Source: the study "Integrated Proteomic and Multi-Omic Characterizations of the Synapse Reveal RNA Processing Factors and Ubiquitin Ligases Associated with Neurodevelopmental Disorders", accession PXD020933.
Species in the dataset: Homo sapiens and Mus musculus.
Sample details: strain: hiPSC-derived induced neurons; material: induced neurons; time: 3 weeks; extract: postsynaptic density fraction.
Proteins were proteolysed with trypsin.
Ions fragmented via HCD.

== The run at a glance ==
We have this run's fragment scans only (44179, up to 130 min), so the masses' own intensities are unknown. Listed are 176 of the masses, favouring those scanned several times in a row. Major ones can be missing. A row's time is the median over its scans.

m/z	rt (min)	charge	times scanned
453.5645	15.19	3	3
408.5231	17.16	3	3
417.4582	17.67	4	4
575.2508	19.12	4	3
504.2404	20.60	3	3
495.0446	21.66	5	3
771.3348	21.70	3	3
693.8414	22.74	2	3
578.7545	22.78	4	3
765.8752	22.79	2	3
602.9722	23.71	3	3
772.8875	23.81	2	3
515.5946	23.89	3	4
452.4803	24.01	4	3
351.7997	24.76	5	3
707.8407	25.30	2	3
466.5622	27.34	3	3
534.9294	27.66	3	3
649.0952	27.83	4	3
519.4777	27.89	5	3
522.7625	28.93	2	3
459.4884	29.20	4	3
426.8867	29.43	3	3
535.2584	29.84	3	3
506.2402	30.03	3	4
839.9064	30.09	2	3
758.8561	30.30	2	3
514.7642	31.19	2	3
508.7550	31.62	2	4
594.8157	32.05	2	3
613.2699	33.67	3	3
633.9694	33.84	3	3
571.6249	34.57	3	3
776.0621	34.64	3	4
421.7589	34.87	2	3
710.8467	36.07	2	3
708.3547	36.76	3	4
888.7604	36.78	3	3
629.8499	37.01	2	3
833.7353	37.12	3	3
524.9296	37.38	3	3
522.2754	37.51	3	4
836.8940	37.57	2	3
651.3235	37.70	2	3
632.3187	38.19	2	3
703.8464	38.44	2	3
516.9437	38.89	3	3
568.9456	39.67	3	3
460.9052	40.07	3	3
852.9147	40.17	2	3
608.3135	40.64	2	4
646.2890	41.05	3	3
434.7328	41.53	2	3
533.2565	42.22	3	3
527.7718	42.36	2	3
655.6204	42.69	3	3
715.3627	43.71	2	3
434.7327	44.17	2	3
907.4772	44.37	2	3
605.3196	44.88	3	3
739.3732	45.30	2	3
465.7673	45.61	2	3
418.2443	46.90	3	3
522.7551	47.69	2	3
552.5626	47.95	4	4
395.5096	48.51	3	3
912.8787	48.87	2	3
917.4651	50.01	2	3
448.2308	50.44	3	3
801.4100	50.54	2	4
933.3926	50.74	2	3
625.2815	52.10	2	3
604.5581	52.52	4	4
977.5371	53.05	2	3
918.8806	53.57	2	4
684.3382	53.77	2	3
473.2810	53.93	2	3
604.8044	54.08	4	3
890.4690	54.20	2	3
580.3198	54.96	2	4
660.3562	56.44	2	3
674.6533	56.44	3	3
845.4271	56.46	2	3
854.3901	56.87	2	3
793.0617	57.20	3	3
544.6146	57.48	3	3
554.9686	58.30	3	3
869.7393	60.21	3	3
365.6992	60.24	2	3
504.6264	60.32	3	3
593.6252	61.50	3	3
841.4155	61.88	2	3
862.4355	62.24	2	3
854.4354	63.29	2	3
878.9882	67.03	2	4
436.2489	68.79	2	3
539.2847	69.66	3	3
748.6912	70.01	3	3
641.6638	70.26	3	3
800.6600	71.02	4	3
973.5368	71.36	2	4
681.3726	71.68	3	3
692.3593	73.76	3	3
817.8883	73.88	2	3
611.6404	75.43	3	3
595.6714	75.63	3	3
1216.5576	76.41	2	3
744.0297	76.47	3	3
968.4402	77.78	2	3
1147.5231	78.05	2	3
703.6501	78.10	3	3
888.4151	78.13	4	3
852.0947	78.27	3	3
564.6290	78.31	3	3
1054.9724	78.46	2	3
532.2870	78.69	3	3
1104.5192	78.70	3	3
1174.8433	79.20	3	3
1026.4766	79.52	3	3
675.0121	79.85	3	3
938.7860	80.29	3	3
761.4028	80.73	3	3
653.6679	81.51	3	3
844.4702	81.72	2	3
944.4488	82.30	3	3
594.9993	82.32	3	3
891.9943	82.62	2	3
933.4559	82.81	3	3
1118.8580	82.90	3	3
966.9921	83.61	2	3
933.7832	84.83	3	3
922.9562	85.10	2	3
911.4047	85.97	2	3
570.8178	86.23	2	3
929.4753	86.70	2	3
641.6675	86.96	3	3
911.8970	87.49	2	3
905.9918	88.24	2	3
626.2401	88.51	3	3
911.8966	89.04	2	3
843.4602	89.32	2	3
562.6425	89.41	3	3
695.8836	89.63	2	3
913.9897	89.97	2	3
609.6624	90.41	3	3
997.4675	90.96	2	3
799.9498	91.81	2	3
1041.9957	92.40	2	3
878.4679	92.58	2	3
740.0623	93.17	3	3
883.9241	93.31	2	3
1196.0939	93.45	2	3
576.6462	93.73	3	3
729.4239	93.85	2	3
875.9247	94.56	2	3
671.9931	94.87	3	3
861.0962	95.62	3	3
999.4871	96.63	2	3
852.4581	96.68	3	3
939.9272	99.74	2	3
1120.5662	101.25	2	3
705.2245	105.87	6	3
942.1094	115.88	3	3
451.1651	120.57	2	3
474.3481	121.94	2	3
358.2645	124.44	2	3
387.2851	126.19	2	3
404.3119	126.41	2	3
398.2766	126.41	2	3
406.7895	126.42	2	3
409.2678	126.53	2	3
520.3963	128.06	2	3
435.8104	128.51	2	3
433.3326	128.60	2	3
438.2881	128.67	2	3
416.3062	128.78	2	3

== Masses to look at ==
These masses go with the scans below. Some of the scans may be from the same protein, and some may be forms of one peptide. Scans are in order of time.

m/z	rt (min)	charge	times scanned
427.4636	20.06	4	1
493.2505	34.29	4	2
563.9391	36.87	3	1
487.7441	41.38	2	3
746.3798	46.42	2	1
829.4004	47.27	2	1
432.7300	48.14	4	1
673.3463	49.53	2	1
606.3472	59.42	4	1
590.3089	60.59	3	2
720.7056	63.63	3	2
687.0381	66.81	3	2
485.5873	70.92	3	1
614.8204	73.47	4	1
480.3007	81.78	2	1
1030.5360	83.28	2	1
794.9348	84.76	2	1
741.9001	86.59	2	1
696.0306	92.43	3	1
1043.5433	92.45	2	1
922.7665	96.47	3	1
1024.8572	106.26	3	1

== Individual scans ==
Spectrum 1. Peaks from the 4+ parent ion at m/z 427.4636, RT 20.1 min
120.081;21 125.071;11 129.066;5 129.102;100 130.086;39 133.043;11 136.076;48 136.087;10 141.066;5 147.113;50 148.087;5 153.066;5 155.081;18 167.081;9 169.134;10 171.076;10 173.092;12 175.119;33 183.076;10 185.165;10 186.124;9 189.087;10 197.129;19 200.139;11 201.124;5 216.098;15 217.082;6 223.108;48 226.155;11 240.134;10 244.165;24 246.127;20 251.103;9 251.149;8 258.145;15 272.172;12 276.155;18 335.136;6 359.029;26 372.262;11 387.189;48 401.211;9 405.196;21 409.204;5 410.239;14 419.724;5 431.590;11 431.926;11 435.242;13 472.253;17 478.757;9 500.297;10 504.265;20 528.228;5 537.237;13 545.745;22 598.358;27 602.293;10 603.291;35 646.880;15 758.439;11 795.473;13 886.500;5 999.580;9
Fragment ions: 147.113 y1+; 276.155 y2+; 405.196 y3+; 504.265 y4+; 545.745 b9++; 602.293 b10++; 129.102 y1-H2O+; 130.086 y1-NH3+; 258.145 y2-H2O+; 387.189 y3-H2O+; 537.237 b9-NH3++; 133.043 a1+; 246.127 a2+
What it could be:
1) C(cam)LKKDDESNLVEEK (90%)
Protein: Kinesin light chain 1 (KLC1, Q07866)
Probably co-isolated: EATNPPVIQEEKPKK, 4+, precursor 427.74. Ions: 372.262 y3+; 758.439 y6+; 886.500 y7+; 999.580 y8+

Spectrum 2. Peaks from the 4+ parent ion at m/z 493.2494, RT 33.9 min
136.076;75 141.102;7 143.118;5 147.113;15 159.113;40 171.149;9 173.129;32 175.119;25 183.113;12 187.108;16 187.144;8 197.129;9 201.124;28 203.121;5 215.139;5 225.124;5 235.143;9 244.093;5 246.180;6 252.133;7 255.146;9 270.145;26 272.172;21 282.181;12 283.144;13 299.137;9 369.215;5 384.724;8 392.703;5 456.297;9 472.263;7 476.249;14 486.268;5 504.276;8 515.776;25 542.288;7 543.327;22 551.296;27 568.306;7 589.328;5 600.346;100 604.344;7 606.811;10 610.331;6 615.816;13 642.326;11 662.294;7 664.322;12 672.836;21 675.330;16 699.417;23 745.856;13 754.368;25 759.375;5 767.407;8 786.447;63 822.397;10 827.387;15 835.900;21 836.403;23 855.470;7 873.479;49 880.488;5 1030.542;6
Fragment ions: 147.113 y1+; 246.180 y2+; 159.113 y3++; 551.296 y9++; 745.856 b12++; 827.387 b13++; 542.288 y9-H2O++; 283.144 a2+; 136.076 immonium Y
What it could be:
1) FYHVGQHKKM(ox)SMYAVK (45%)
2) FYHVGQHKKMSM(ox)YAVK (40%)
Too few site-determining ions to place the modification firmly.
Protein: Zinc finger protein 616 (Zfp616, J3QN14, Mus musculus)
Probably co-isolated: ISSVGSALPR, 2+, precursor 493.79. Ions: 175.119 y1+; 201.124 b2+; 272.172 y2+; 456.297 y4+; 543.327 y5+; 600.346 y6+; 699.417 y7+; 786.447 y8+; 873.479 y9+

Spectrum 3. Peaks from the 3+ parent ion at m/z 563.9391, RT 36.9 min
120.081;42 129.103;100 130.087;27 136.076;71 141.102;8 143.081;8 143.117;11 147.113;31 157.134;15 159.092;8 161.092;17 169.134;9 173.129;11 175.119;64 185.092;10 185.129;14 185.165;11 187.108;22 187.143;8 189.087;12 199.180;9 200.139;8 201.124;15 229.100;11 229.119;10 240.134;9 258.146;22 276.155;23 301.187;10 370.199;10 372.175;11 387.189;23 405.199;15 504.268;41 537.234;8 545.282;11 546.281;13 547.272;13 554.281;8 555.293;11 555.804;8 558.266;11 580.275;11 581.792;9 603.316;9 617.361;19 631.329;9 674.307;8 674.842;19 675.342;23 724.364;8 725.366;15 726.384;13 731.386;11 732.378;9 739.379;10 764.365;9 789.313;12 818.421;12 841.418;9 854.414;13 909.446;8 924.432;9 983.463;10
Relative to scan 1, this peptide measures about 17.03 Da lighter. Shared peaks include scan 1's y1+, y2+, y3+ and y4+. Moved by the same mass, divided by the ion's charge: that scan's b9++ to 537.234.
Fragment ions: 147.113 y1+; 276.155 y2+; 405.199 y3+; 504.268 y4+; 617.361 y5+; 731.386 y6+; 818.421 y7+; 372.175 b6++; 537.234 b9++; 129.103 y1-H2O+; 130.087 y1-NH3+; 258.146 y2-H2O+; 387.189 y3-H2O+; 229.100 a2+; 558.266 prec-NH3+++
What it could be:
1) C(pyrocam)LKKDDESNLVEEK (65%)
Protein: Kinesin light chain 1 (KLC1, Q07866), if the peptide is right

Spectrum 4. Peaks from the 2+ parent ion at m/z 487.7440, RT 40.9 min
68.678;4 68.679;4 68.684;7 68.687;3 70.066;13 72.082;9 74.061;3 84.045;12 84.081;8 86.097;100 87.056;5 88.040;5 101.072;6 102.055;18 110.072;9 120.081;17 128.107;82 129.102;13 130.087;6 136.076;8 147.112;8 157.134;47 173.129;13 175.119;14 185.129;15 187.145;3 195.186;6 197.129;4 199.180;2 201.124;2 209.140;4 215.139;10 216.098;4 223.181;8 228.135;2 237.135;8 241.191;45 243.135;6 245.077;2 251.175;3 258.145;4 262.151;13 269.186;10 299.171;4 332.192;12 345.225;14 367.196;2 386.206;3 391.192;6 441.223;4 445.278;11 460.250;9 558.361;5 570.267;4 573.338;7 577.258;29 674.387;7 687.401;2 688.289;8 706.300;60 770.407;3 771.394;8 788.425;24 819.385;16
Fragment ions: -
What it could be: unknown

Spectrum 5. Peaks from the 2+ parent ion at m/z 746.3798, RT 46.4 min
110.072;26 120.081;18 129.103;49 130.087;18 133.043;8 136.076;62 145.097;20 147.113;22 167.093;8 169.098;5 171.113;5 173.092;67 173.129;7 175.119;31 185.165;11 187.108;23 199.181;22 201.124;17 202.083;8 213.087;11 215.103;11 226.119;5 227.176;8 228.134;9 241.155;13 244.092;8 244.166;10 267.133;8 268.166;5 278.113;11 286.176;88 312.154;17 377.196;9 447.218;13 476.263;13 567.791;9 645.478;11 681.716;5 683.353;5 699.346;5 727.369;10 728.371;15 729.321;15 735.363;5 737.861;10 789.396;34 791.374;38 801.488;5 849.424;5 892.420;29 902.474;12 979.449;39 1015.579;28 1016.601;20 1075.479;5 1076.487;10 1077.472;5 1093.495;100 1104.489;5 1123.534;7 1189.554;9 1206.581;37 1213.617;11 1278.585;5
Fragment ions: 175.119 y1+; 377.196 y3+; 476.263 y4+; 791.374 y7+; 892.420 y8+; 979.449 y9+; 1093.495 y10+; 1206.581 y11+; 173.092 b2+; 286.176 b3+; 1075.479 y10-H2O+; 1189.554 y11-NH3+; 268.166 b3-H2O+; 145.097 a2+; 737.861 prec-NH3++; 171.113 internal VA; 199.181 internal LI-CO; 202.083 internal NS; 227.176 internal LI; 228.134 internal IN
What it could be:
1) TALINSTGEEVAMR (99%)
Protein: Prelamin-A/C (LMNA, P02545)

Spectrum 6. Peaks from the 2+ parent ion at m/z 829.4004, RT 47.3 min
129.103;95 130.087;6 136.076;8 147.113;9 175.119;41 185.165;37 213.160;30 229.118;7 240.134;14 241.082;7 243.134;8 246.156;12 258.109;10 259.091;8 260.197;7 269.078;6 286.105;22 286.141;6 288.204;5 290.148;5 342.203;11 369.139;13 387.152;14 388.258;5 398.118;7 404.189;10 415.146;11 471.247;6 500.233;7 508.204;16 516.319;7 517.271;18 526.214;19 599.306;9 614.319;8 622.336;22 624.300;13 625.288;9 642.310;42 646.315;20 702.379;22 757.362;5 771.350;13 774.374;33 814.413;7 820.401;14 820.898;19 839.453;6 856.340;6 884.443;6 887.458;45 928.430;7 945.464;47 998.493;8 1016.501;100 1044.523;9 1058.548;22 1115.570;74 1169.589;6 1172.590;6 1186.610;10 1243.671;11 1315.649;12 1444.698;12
Fragment ions: 175.119 y1+; 290.148 y2+; 404.189 y3+; 517.271 y4+; 646.315 y5+; 774.374 y6+; 887.458 y7+; 771.350 b6+; 884.443 b7+; 820.401 prec-H2O++; 820.898 prec-NH3++
What it could be:
1) (fo)-LQEKEDLQELNDR (85%)
Protein: Prelamin-A/C (LMNA, P02545)

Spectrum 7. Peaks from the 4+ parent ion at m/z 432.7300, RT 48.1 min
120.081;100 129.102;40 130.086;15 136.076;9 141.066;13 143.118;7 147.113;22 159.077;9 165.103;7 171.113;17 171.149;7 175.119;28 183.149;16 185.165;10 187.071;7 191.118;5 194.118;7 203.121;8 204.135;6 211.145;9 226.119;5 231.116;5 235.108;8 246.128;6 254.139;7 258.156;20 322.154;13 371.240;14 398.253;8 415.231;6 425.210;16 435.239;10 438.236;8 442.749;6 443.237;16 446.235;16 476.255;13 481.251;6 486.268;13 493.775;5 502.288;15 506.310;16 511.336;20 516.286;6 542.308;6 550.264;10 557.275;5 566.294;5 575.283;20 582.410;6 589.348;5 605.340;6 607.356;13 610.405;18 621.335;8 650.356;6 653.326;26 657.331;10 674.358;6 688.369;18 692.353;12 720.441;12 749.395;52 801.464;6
Fragment ions: 175.119 y1+; 322.154 y2+; 435.239 y3+; 550.264 y4+; 258.156 b2+; 165.103 b3++; 443.237 b4+; 542.308 b5+; 657.331 b6+; 442.749 b8++; 516.286 b9++; 371.240 y3-CH4SO+; 486.268 y4-CH4SO+; 120.081 immonium F
What it could be:
1) TRANVDKVFFDLM(ox)R (99%)
Protein: Ras-related protein Ral-A (RALA, P11233) (or a close relative)

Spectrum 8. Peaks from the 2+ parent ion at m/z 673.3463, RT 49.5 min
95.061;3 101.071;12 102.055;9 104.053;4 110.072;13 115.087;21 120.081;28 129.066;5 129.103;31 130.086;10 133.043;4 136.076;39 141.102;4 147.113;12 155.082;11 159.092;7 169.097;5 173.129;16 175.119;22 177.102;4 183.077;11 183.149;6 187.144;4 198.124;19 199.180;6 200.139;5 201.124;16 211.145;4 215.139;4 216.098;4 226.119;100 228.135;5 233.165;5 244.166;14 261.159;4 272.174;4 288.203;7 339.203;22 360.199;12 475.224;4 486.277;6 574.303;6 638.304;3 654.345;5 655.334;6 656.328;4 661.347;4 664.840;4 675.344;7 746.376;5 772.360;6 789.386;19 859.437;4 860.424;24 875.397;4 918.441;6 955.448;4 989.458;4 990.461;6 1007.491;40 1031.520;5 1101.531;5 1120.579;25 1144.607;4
Fragment ions: 175.119 y1+; 360.199 y3+; 475.224 y4+; 675.344 y6+; 789.386 y7+; 860.424 y8+; 1007.491 y9+; 1120.579 y10+; 226.119 b2+; 339.203 b3+; 486.277 b4+; 772.360 y7-NH3+; 990.461 y9-NH3+; 198.124 a2+; 664.840 prec-NH3++; 173.129 internal TV-CO; 201.124 internal TV; 216.098 internal NT; 233.165 internal IF-CO; 261.159 internal IF; 101.071 immonium Q; 120.081 immonium F
What it could be:
1) (+26)-AQIFANTVDNAR (85%)
Protein: Keratin, type I cytoskeletal 18 (KRT18, P05783) (or a close relative)

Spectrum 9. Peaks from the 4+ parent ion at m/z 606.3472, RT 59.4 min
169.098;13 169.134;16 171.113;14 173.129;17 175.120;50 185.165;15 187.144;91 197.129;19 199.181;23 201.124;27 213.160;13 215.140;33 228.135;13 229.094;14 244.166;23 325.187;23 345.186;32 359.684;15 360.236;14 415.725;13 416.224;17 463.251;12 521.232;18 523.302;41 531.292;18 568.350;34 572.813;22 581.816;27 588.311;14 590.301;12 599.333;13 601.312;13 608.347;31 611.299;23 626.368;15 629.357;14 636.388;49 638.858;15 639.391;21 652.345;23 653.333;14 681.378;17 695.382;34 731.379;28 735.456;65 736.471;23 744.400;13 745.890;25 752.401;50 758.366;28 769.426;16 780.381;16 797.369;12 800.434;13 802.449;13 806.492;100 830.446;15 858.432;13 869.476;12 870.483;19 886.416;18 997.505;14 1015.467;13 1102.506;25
Fragment ions: 175.120 y1+; 360.236 y3+; 523.302 y4+; 636.388 y5+; 735.456 y6+; 806.492 y7+; 215.140 b2+; 652.345 b6+; 531.292 b11++; 581.816 b12++; 695.382 b14++; 752.401 b15++; 197.129 b2-H2O+; 731.379 b7-H2O+; 572.813 b12-H2O++; 629.357 b13-H2O++; 800.434 b16-NH3++; 187.144 a2+; 244.166 a3+; 169.098 internal PA; 171.113 internal LG; 185.165 internal VL-CO; 213.160 internal VL; 228.135 internal LN; 229.094 internal NN
What it could be:
1) TLGKDHPAVAATLNNLAVLYGKR (99%)
Protein: Kinesin light chain 1 (KLC1, Q07866) (or a close relative)

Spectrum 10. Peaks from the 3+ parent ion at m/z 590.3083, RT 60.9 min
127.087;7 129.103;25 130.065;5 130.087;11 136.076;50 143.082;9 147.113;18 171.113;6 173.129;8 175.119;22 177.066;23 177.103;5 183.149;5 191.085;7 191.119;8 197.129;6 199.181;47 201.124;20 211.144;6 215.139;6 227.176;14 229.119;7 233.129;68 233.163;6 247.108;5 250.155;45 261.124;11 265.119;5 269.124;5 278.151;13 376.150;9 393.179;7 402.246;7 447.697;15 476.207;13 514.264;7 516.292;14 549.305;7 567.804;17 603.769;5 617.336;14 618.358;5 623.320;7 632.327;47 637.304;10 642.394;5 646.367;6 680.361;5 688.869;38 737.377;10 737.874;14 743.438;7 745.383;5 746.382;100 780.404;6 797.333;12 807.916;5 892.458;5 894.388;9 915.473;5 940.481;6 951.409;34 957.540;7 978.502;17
Fragment ions: 147.113 y1+; 278.151 y2+; 393.179 y3+; 201.124 b2+; 129.103 y1-H2O+; 130.087 y1-NH3+; 261.124 y2-NH3+; 376.150 y3-NH3+; 173.129 a2+
What it could be:
1) ISAEIMWTLFALDMK (40%)
Protein: Protein unc-13 homolog C (UNC13C, Q8NB66), if the peptide is right

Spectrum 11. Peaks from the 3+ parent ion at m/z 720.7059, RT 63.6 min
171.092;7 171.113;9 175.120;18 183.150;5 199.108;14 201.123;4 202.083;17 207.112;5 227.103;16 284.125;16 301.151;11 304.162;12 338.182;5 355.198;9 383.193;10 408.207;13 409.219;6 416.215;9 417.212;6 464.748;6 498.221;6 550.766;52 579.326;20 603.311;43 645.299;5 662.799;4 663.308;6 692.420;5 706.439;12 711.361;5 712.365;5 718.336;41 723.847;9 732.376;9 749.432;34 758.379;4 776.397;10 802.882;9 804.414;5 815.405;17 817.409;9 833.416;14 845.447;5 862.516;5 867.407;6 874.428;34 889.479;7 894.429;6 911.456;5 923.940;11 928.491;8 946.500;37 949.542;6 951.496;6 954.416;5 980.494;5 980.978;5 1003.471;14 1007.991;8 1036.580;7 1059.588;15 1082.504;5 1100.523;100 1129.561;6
Fragment ions: -
What it could be: no peptide assigned

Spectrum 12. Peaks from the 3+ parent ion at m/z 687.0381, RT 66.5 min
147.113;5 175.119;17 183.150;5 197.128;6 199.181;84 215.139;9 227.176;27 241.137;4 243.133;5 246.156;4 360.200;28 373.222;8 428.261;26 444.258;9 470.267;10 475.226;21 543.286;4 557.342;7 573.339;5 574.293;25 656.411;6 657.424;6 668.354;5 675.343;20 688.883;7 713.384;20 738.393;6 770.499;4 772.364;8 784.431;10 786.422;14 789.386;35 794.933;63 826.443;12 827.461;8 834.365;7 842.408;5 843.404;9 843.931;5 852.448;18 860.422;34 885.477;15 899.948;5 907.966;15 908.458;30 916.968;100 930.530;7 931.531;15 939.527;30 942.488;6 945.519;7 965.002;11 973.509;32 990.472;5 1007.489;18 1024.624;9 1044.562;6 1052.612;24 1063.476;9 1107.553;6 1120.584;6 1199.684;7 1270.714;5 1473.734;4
Relative to scan 8, this peptide measures about 713.41 Da heavier. Shared peaks include scan 8's y1+, y3+, y4+, y6+, y7+, y8+, y9+ and y10+. Moved by the same mass: scan 8's b2+ to 939.527 (b8+ here), b3+ to 1052.612 (b9+ here), b4+ to 1199.684 (b10+ here).
Fragment ions: 175.119 y1+; 246.156 y2+; 360.200 y3+; 475.226 y4+; 574.293 y5+; 675.343 y6+; 789.386 y7+; 860.422 y8+; 1007.489 y9+; 1120.584 y10+; 738.393 y13++; 794.933 y14++; 852.448 y15++; 916.968 y16++; 973.509 y17++; 227.176 b2+; 939.527 b8+; 470.267 b8++; 1052.612 b9+; 1199.684 b10+; 1270.714 b11+; 772.364 y7-NH3+; 842.408 y8-H2O+; 843.404 y8-NH3+; 990.472 y9-NH3+; 786.422 y14-NH3++; 843.931 y15-NH3++; 907.966 y16-H2O++; 908.458 y16-NH3++; 965.002 y17-NH3++; 784.431 b14-NH3++; 199.181 a2+; 215.139 internal IE-CO; 243.133 internal IE
What it could be:
1) IIEDLRAQIFANTVDNAR (99%)
Protein: Keratin, type I cytoskeletal 18 (KRT18, P05783) (or a close relative)

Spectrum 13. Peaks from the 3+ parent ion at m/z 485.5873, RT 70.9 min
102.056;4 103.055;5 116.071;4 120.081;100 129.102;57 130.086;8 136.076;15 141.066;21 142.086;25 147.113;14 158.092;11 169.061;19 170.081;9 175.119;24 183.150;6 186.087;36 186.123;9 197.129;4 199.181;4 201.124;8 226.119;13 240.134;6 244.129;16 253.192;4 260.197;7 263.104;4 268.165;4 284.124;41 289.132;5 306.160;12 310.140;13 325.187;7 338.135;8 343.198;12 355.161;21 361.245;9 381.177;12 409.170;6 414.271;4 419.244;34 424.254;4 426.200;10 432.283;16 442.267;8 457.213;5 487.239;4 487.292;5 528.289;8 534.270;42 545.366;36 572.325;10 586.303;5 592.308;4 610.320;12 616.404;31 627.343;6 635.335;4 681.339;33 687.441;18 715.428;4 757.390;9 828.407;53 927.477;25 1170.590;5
Fragment ions: 175.119 y1+; 306.160 y2+; 419.244 y3+; 534.270 y4+; 681.339 y5+; 828.407 y6+; 927.477 y7+; 528.289 y8++; 1170.590 y9+; 635.335 y10++; 186.087 b2+; 627.343 b6+; 289.132 y2-NH3+; 169.061 b2-NH3+; 610.320 b6-NH3+; 757.390 b7-NH3+; 158.092 a2+; 244.129 internal DK; 263.104 internal FD; 343.198 internal VDK; 442.267 internal VDKV; 120.081 immonium F
What it could be:
1) ANVDKVFFDLMR (99%)
Protein: Ras-related protein Ral-A (RALA, P11233) (or a close relative)

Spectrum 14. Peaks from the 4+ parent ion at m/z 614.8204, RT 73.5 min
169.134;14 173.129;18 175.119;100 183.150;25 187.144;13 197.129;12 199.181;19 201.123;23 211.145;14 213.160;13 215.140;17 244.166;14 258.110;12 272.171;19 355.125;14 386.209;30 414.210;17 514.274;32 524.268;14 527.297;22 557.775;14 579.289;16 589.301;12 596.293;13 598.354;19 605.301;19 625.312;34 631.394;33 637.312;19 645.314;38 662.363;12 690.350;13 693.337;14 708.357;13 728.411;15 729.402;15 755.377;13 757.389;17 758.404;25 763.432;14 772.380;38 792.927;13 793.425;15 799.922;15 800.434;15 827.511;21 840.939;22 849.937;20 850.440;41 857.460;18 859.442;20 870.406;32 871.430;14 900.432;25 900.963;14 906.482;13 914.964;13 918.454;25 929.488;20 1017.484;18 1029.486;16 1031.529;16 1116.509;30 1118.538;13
Fragment ions: 175.119 y1+; 272.171 y2+; 386.209 y3+; 514.274 y4+; 645.314 y5+; 758.404 y6+; 859.442 y7+; 728.411 y12++; 792.927 y13++; 850.440 y14++; 914.964 y15++; 414.210 b4+; 527.297 b5+; 757.389 b7+; 693.337 b12++; 849.937 b15++; 906.482 b16++; 840.939 b15-H2O++; 258.110 internal AGE; 793.425 y13++ M+1
What it could be:
1) RAGELTEDEVERVITIMQNPR (99%)
Protein: Small ribosomal subunit protein uS13 (RPS18, P62269)

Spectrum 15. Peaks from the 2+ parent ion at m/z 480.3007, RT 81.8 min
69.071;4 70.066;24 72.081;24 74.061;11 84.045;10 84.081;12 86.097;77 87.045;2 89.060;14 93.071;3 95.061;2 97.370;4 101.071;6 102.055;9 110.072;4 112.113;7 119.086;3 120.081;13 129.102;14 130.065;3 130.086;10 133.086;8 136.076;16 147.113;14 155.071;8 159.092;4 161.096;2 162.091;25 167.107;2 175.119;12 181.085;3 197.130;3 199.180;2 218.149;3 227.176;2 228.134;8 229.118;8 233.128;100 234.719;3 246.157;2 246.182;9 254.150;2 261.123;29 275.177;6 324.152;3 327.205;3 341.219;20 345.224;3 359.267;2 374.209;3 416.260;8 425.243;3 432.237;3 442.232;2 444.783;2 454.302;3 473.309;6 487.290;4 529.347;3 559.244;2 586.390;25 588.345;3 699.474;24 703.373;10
Fragment ions: 147.113 y1+; 246.182 y2+; 359.267 y3+; 473.309 y4+; 586.390 y5+; 699.474 y6+; 261.123 b2+; 374.209 b3+; 487.290 b4+; 129.102 y1-H2O+; 130.086 y1-NH3+; 70.066 a1+; 233.128 a2+; 199.180 internal IL-CO; 227.176 internal IL; 228.134 internal LN; 327.205 internal NLV; 341.219 internal ILN; 454.302 internal ILNL; 72.081 immonium V; 84.081 immonium K-NH3; 86.097 immonium L/I; 136.076 immonium Y
What it could be:
1) (+26)-AYILNLVK (80%)
Protein: T-complex protein 1 subunit delta (CCT4, P50991), if the peptide is right

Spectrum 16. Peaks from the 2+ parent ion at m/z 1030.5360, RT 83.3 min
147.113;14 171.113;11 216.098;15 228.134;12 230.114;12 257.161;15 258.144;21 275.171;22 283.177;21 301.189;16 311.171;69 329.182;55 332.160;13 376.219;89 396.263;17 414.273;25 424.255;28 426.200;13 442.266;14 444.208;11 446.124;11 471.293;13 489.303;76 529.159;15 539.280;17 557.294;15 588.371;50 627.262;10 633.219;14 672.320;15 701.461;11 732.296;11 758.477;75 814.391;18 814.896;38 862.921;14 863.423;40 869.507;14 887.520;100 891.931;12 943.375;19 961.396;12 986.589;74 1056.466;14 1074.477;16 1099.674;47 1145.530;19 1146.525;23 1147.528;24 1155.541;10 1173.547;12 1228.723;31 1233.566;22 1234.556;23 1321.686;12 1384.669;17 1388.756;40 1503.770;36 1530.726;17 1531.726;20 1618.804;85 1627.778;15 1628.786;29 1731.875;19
Fragment ions: 147.113 y1+; 275.171 y2+; 376.219 y3+; 489.303 y4+; 588.371 y5+; 701.461 y6+; 758.477 y7+; 887.520 y8+; 986.589 y9+; 1099.674 y10+; 1228.723 y11+; 1388.756 y12+; 1503.770 y13+; 1618.804 y14+; 1731.875 y15+; 171.113 b2+; 228.134 b3+; 329.182 b4+; 442.266 b5+; 557.294 b6+; 672.320 b7+; 961.396 b9+; 1074.477 b10+; 1173.547 b11+; 257.161 y2-H2O+; 258.144 y2-NH3+; 471.293 y4-H2O+; 869.507 y8-H2O+; 311.171 b4-H2O+; 424.255 b5-H2O+; 539.280 b6-H2O+; 943.375 b9-H2O+; 1056.466 b10-H2O+; 1155.541 b11-H2O+; 301.189 a4+; 414.273 a5+; 216.098 internal GGT; 230.114 internal TQ
What it could be:
1) LGGTIDDC(cam)ELVEGLVLTQK (99%)
Protein: T-complex protein 1 subunit delta (CCT4, P50991)

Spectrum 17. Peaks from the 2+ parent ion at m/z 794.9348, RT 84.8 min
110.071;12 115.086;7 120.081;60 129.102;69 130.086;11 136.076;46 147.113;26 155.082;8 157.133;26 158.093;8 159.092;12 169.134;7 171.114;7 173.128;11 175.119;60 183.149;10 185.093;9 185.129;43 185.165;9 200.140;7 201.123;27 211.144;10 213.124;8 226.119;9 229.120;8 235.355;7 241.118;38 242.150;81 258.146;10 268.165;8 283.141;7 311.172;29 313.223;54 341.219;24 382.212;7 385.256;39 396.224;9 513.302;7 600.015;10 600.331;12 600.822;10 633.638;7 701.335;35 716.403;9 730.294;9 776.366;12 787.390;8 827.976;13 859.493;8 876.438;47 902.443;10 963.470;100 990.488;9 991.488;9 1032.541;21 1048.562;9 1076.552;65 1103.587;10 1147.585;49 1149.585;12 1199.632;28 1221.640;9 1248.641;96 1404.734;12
Fragment ions: 175.119 y1+; 385.256 y3+; 716.403 y5+; 876.438 y6+; 963.470 y7+; 1076.552 y8+; 1147.585 y9+; 1248.641 y10+; 1404.734 y12+; 185.129 b2+; 242.150 b3+; 341.219 b4+; 513.302 b6+; 158.093 y1-NH3+; 157.133 a2+; 313.223 a4+; 173.128 internal VT-CO; 183.149 internal LP-CO; 201.123 internal VT; 211.144 internal LP; 258.146 internal GVT; 159.092 immonium W
What it could be:
1) LAGVTALSC(cam)W(diox)LPLR (90%)
Protein: Acyl-protein thioesterase 1 (LYPLA1, O75608)

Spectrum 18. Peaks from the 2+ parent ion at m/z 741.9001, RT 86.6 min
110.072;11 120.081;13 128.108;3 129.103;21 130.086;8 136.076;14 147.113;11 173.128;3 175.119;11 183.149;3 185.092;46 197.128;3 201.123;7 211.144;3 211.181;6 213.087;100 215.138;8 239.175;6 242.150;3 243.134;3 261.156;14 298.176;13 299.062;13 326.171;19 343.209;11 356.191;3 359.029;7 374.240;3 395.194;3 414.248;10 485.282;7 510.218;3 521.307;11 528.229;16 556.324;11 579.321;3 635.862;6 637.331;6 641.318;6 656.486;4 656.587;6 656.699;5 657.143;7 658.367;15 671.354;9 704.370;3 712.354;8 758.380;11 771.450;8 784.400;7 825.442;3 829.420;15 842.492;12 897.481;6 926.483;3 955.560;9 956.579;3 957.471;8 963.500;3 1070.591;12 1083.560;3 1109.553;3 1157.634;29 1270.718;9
Fragment ions: 147.113 y1+; 261.156 y2+; 374.240 y3+; 521.307 y4+; 658.367 y5+; 771.450 y6+; 842.492 y7+; 955.560 y8+; 1070.591 y9+; 1157.634 y10+; 579.321 y10++; 1270.718 y11+; 635.862 y11++; 213.087 b2+; 326.171 b3+; 528.229 b5+; 641.318 b6+; 712.354 b7+; 825.442 b8+; 1109.553 b10+; 129.103 y1-H2O+; 130.086 y1-NH3+; 395.194 b4-H2O+; 510.218 b5-H2O+; 185.092 a2+; 298.176 a3+; 173.128 internal LS-CO; 201.123 internal LS; 110.072 immonium H; 120.081 immonium F
What it could be:
1) (+26)-DALSDLALHFLNK (85%)
Protein: T-complex protein 1 subunit delta (CCT4, P50991)

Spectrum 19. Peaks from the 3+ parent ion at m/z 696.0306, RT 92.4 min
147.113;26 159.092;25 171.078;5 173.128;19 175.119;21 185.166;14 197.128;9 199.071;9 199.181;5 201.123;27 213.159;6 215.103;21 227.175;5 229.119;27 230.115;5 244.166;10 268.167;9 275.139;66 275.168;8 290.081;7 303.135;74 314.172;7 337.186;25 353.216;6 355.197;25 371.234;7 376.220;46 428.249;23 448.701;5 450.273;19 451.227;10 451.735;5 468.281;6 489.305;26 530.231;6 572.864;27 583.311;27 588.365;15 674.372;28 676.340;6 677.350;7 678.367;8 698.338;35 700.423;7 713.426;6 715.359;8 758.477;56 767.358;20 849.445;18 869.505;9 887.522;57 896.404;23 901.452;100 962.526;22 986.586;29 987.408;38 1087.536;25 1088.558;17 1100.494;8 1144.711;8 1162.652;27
Against scan 16, this peptide measures about 26.01 Da heavier. Shared peaks include scan 16's y1+, y2+, y3+, y4+, y5+, y7+, y8+ and y9+. Shifted by that mass: scan 16's b2+ to 197.128, b4+ to 355.197, b5+ to 468.281, b6+ to 583.311, b7+ to 698.338.
Fragment ions: 147.113 y1+; 275.168 y2+; 376.220 y3+; 489.305 y4+; 588.365 y5+; 758.477 y7+; 887.522 y8+; 986.586 y9+; 197.128 b2+; 355.197 b4+; 468.281 b5+; 583.311 b6+; 698.338 b7+; 987.408 b9+; 1100.494 b10+; 371.234 y7-NH3++; 869.505 y8-H2O+; 337.186 b4-H2O+; 450.273 b5-H2O+
What it could be:
1) (+26)-LGGTIDDC(cam)ELVEGLVLTQK (85%)
Protein: T-complex protein 1 subunit delta (CCT4, P50991)

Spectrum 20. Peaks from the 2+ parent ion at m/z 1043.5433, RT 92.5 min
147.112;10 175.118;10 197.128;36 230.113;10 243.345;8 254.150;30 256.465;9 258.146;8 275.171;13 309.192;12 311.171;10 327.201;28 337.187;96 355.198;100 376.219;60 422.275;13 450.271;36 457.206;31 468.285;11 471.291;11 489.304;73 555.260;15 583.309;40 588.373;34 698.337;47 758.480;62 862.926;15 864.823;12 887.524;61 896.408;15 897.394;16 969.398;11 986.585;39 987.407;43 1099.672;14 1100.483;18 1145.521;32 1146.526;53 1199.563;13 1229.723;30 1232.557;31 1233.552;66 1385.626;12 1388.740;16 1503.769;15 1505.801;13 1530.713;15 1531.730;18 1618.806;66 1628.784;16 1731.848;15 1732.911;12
The same neutral mass as scan 19, in a different charge state and at about the same time. Recurring here: scan 19's y1+, y2+, y3+, y4+, y5+, y7+, y8+ and y9+.
Fragment ions: 147.112 y1+; 275.171 y2+; 376.219 y3+; 489.304 y4+; 588.373 y5+; 758.480 y7+; 887.524 y8+; 986.585 y9+; 1099.672 y10+; 1388.740 y12+; 1503.769 y13+; 1618.806 y14+; 197.128 b2+; 254.150 b3+; 355.198 b4+; 468.285 b5+; 583.309 b6+; 698.337 b7+; 987.407 b9+; 1100.483 b10+; 1199.563 b11+; 1385.626 b13+; 258.146 y2-NH3+; 471.291 y4-H2O+; 337.187 b4-H2O+; 450.271 b5-H2O+; 969.398 b9-H2O+; 327.201 a4+; 230.113 internal TQ
What it could be:
1) (+26)-LGGTIDDC(cam)ELVEGLVLTQK (90%)
Protein: T-complex protein 1 subunit delta (CCT4, P50991)

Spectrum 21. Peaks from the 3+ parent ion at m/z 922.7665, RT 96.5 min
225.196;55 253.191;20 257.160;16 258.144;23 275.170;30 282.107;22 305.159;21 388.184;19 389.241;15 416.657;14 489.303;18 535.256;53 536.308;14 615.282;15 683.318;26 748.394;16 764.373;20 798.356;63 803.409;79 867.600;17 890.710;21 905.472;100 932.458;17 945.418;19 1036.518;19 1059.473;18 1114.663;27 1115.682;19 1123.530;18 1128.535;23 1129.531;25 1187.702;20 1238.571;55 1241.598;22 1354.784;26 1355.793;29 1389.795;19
Fragment ions: 275.170 y2+; 489.303 y4+; 748.394 y6+; 1036.518 y9+; 1123.530 y10+; 1238.571 y11+; 253.191 b2+; 683.318 b6+; 798.356 b7+; 945.418 b8+; 1059.473 b9+; 257.160 y2-H2O+; 258.144 y2-NH3+; 932.458 y8-NH3+; 225.196 a2+
What it could be:
1) (+26)-LLEDGEDFNLGDALDSSNSMQTIQK (40%)
Protein: Keratin, type I cytoskeletal 18 (KRT18, P05783) (or a close relative), if the peptide is right

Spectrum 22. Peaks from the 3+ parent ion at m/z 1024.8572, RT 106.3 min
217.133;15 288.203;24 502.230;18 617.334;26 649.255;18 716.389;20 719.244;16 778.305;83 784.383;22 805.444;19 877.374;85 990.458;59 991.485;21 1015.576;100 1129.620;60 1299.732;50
Fragment ions: 288.203 y2+; 805.444 y7+; 1015.576 y9+; 1129.620 y10+; 1299.732 y12+; 502.230 b5+; 778.305 b7+; 877.374 b8+; 990.458 b9+; 217.133 a2+
What it could be:
1) (+26)-AFADAM(ox)EVIPSTLAENAGLNPISTVTELR (40%)
Protein: T-complex protein 1 subunit delta (CCT4, P50991), if the peptide is right

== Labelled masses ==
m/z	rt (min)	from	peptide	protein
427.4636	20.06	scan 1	C(cam)LKKDDESNLVEEK	KLC1
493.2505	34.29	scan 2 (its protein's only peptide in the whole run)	FYHVGQHKKM(ox)SMYAVK (site uncertain)	Zfp616 (rests on one peptide)
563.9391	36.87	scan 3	C(pyrocam)LKKDDESNLVEEK (uncertain)	KLC1, if the peptide is right
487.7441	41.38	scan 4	unknown	-
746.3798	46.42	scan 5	TALINSTGEEVAMR	LMNA
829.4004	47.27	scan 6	(fo)-LQEKEDLQELNDR	LMNA
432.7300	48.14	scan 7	TRANVDKVFFDLM(ox)R	RALA (or a close relative)
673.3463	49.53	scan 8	(+26)-AQIFANTVDNAR	KRT18 (or a close relative)
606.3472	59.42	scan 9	TLGKDHPAVAATLNNLAVLYGKR	KLC1 (or a close relative)
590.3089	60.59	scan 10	ISAEIMWTLFALDMK (only a guess)	UNC13C, if the peptide is right
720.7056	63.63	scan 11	unknown	-
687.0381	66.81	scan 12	IIEDLRAQIFANTVDNAR	KRT18 (or a close relative)
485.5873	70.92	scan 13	ANVDKVFFDLMR	RALA (or a close relative)
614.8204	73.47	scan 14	RAGELTEDEVERVITIMQNPR	RPS18
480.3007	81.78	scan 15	(+26)-AYILNLVK (uncertain)	CCT4, if the peptide is right
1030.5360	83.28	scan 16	LGGTIDDC(cam)ELVEGLVLTQK	CCT4
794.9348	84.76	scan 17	LAGVTALSC(cam)W(diox)LPLR	LYPLA1
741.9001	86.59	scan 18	(+26)-DALSDLALHFLNK	CCT4
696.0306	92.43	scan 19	(+26)-LGGTIDDC(cam)ELVEGLVLTQK	CCT4
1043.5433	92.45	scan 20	(+26)-LGGTIDDC(cam)ELVEGLVLTQK	CCT4
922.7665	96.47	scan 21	(+26)-LLEDGEDFNLGDALDSSNSMQTIQK (only a guess)	KRT18 (or a close relative), if the peptide is right
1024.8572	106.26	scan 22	(+26)-AFADAM(ox)EVIPSTLAENAGLNPISTVTELR (only a guess)	CCT4, if the peptide is right

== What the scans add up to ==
- Scans 1 and 9: 2 peptides of Kinesin light chain 1 (KLC1, Q07866). These scans cover residues 55-68 and 288-310 of its 573 residues. 1 of the peptides could also come from a close relative. Scan 3 may belong here too.
- Scans 5 and 6: 2 peptides of Prelamin-A/C (LMNA, P02545). These scans cover residues 29-41 and 528-541 of its 664 residues.
- Scans 7 and 13: 2 peptides of Ras-related protein Ral-A (RALA, P11233). These scans cover residues 160-173 of its 206 residues. Each could also come from a close relative.
- Scans 8 and 12: 2 peptides of Keratin, type I cytoskeletal 18 (KRT18, P05783). These scans cover residues 132-149 of its 430 residues. Scan 21 may belong here too.
- Scans 16, 18, 19 and 20: 2 peptides of T-complex protein 1 subunit delta (CCT4, P50991). These scans cover residues 214-232 and 307-319 of its 539 residues. Scans 15 and 22 may belong here too.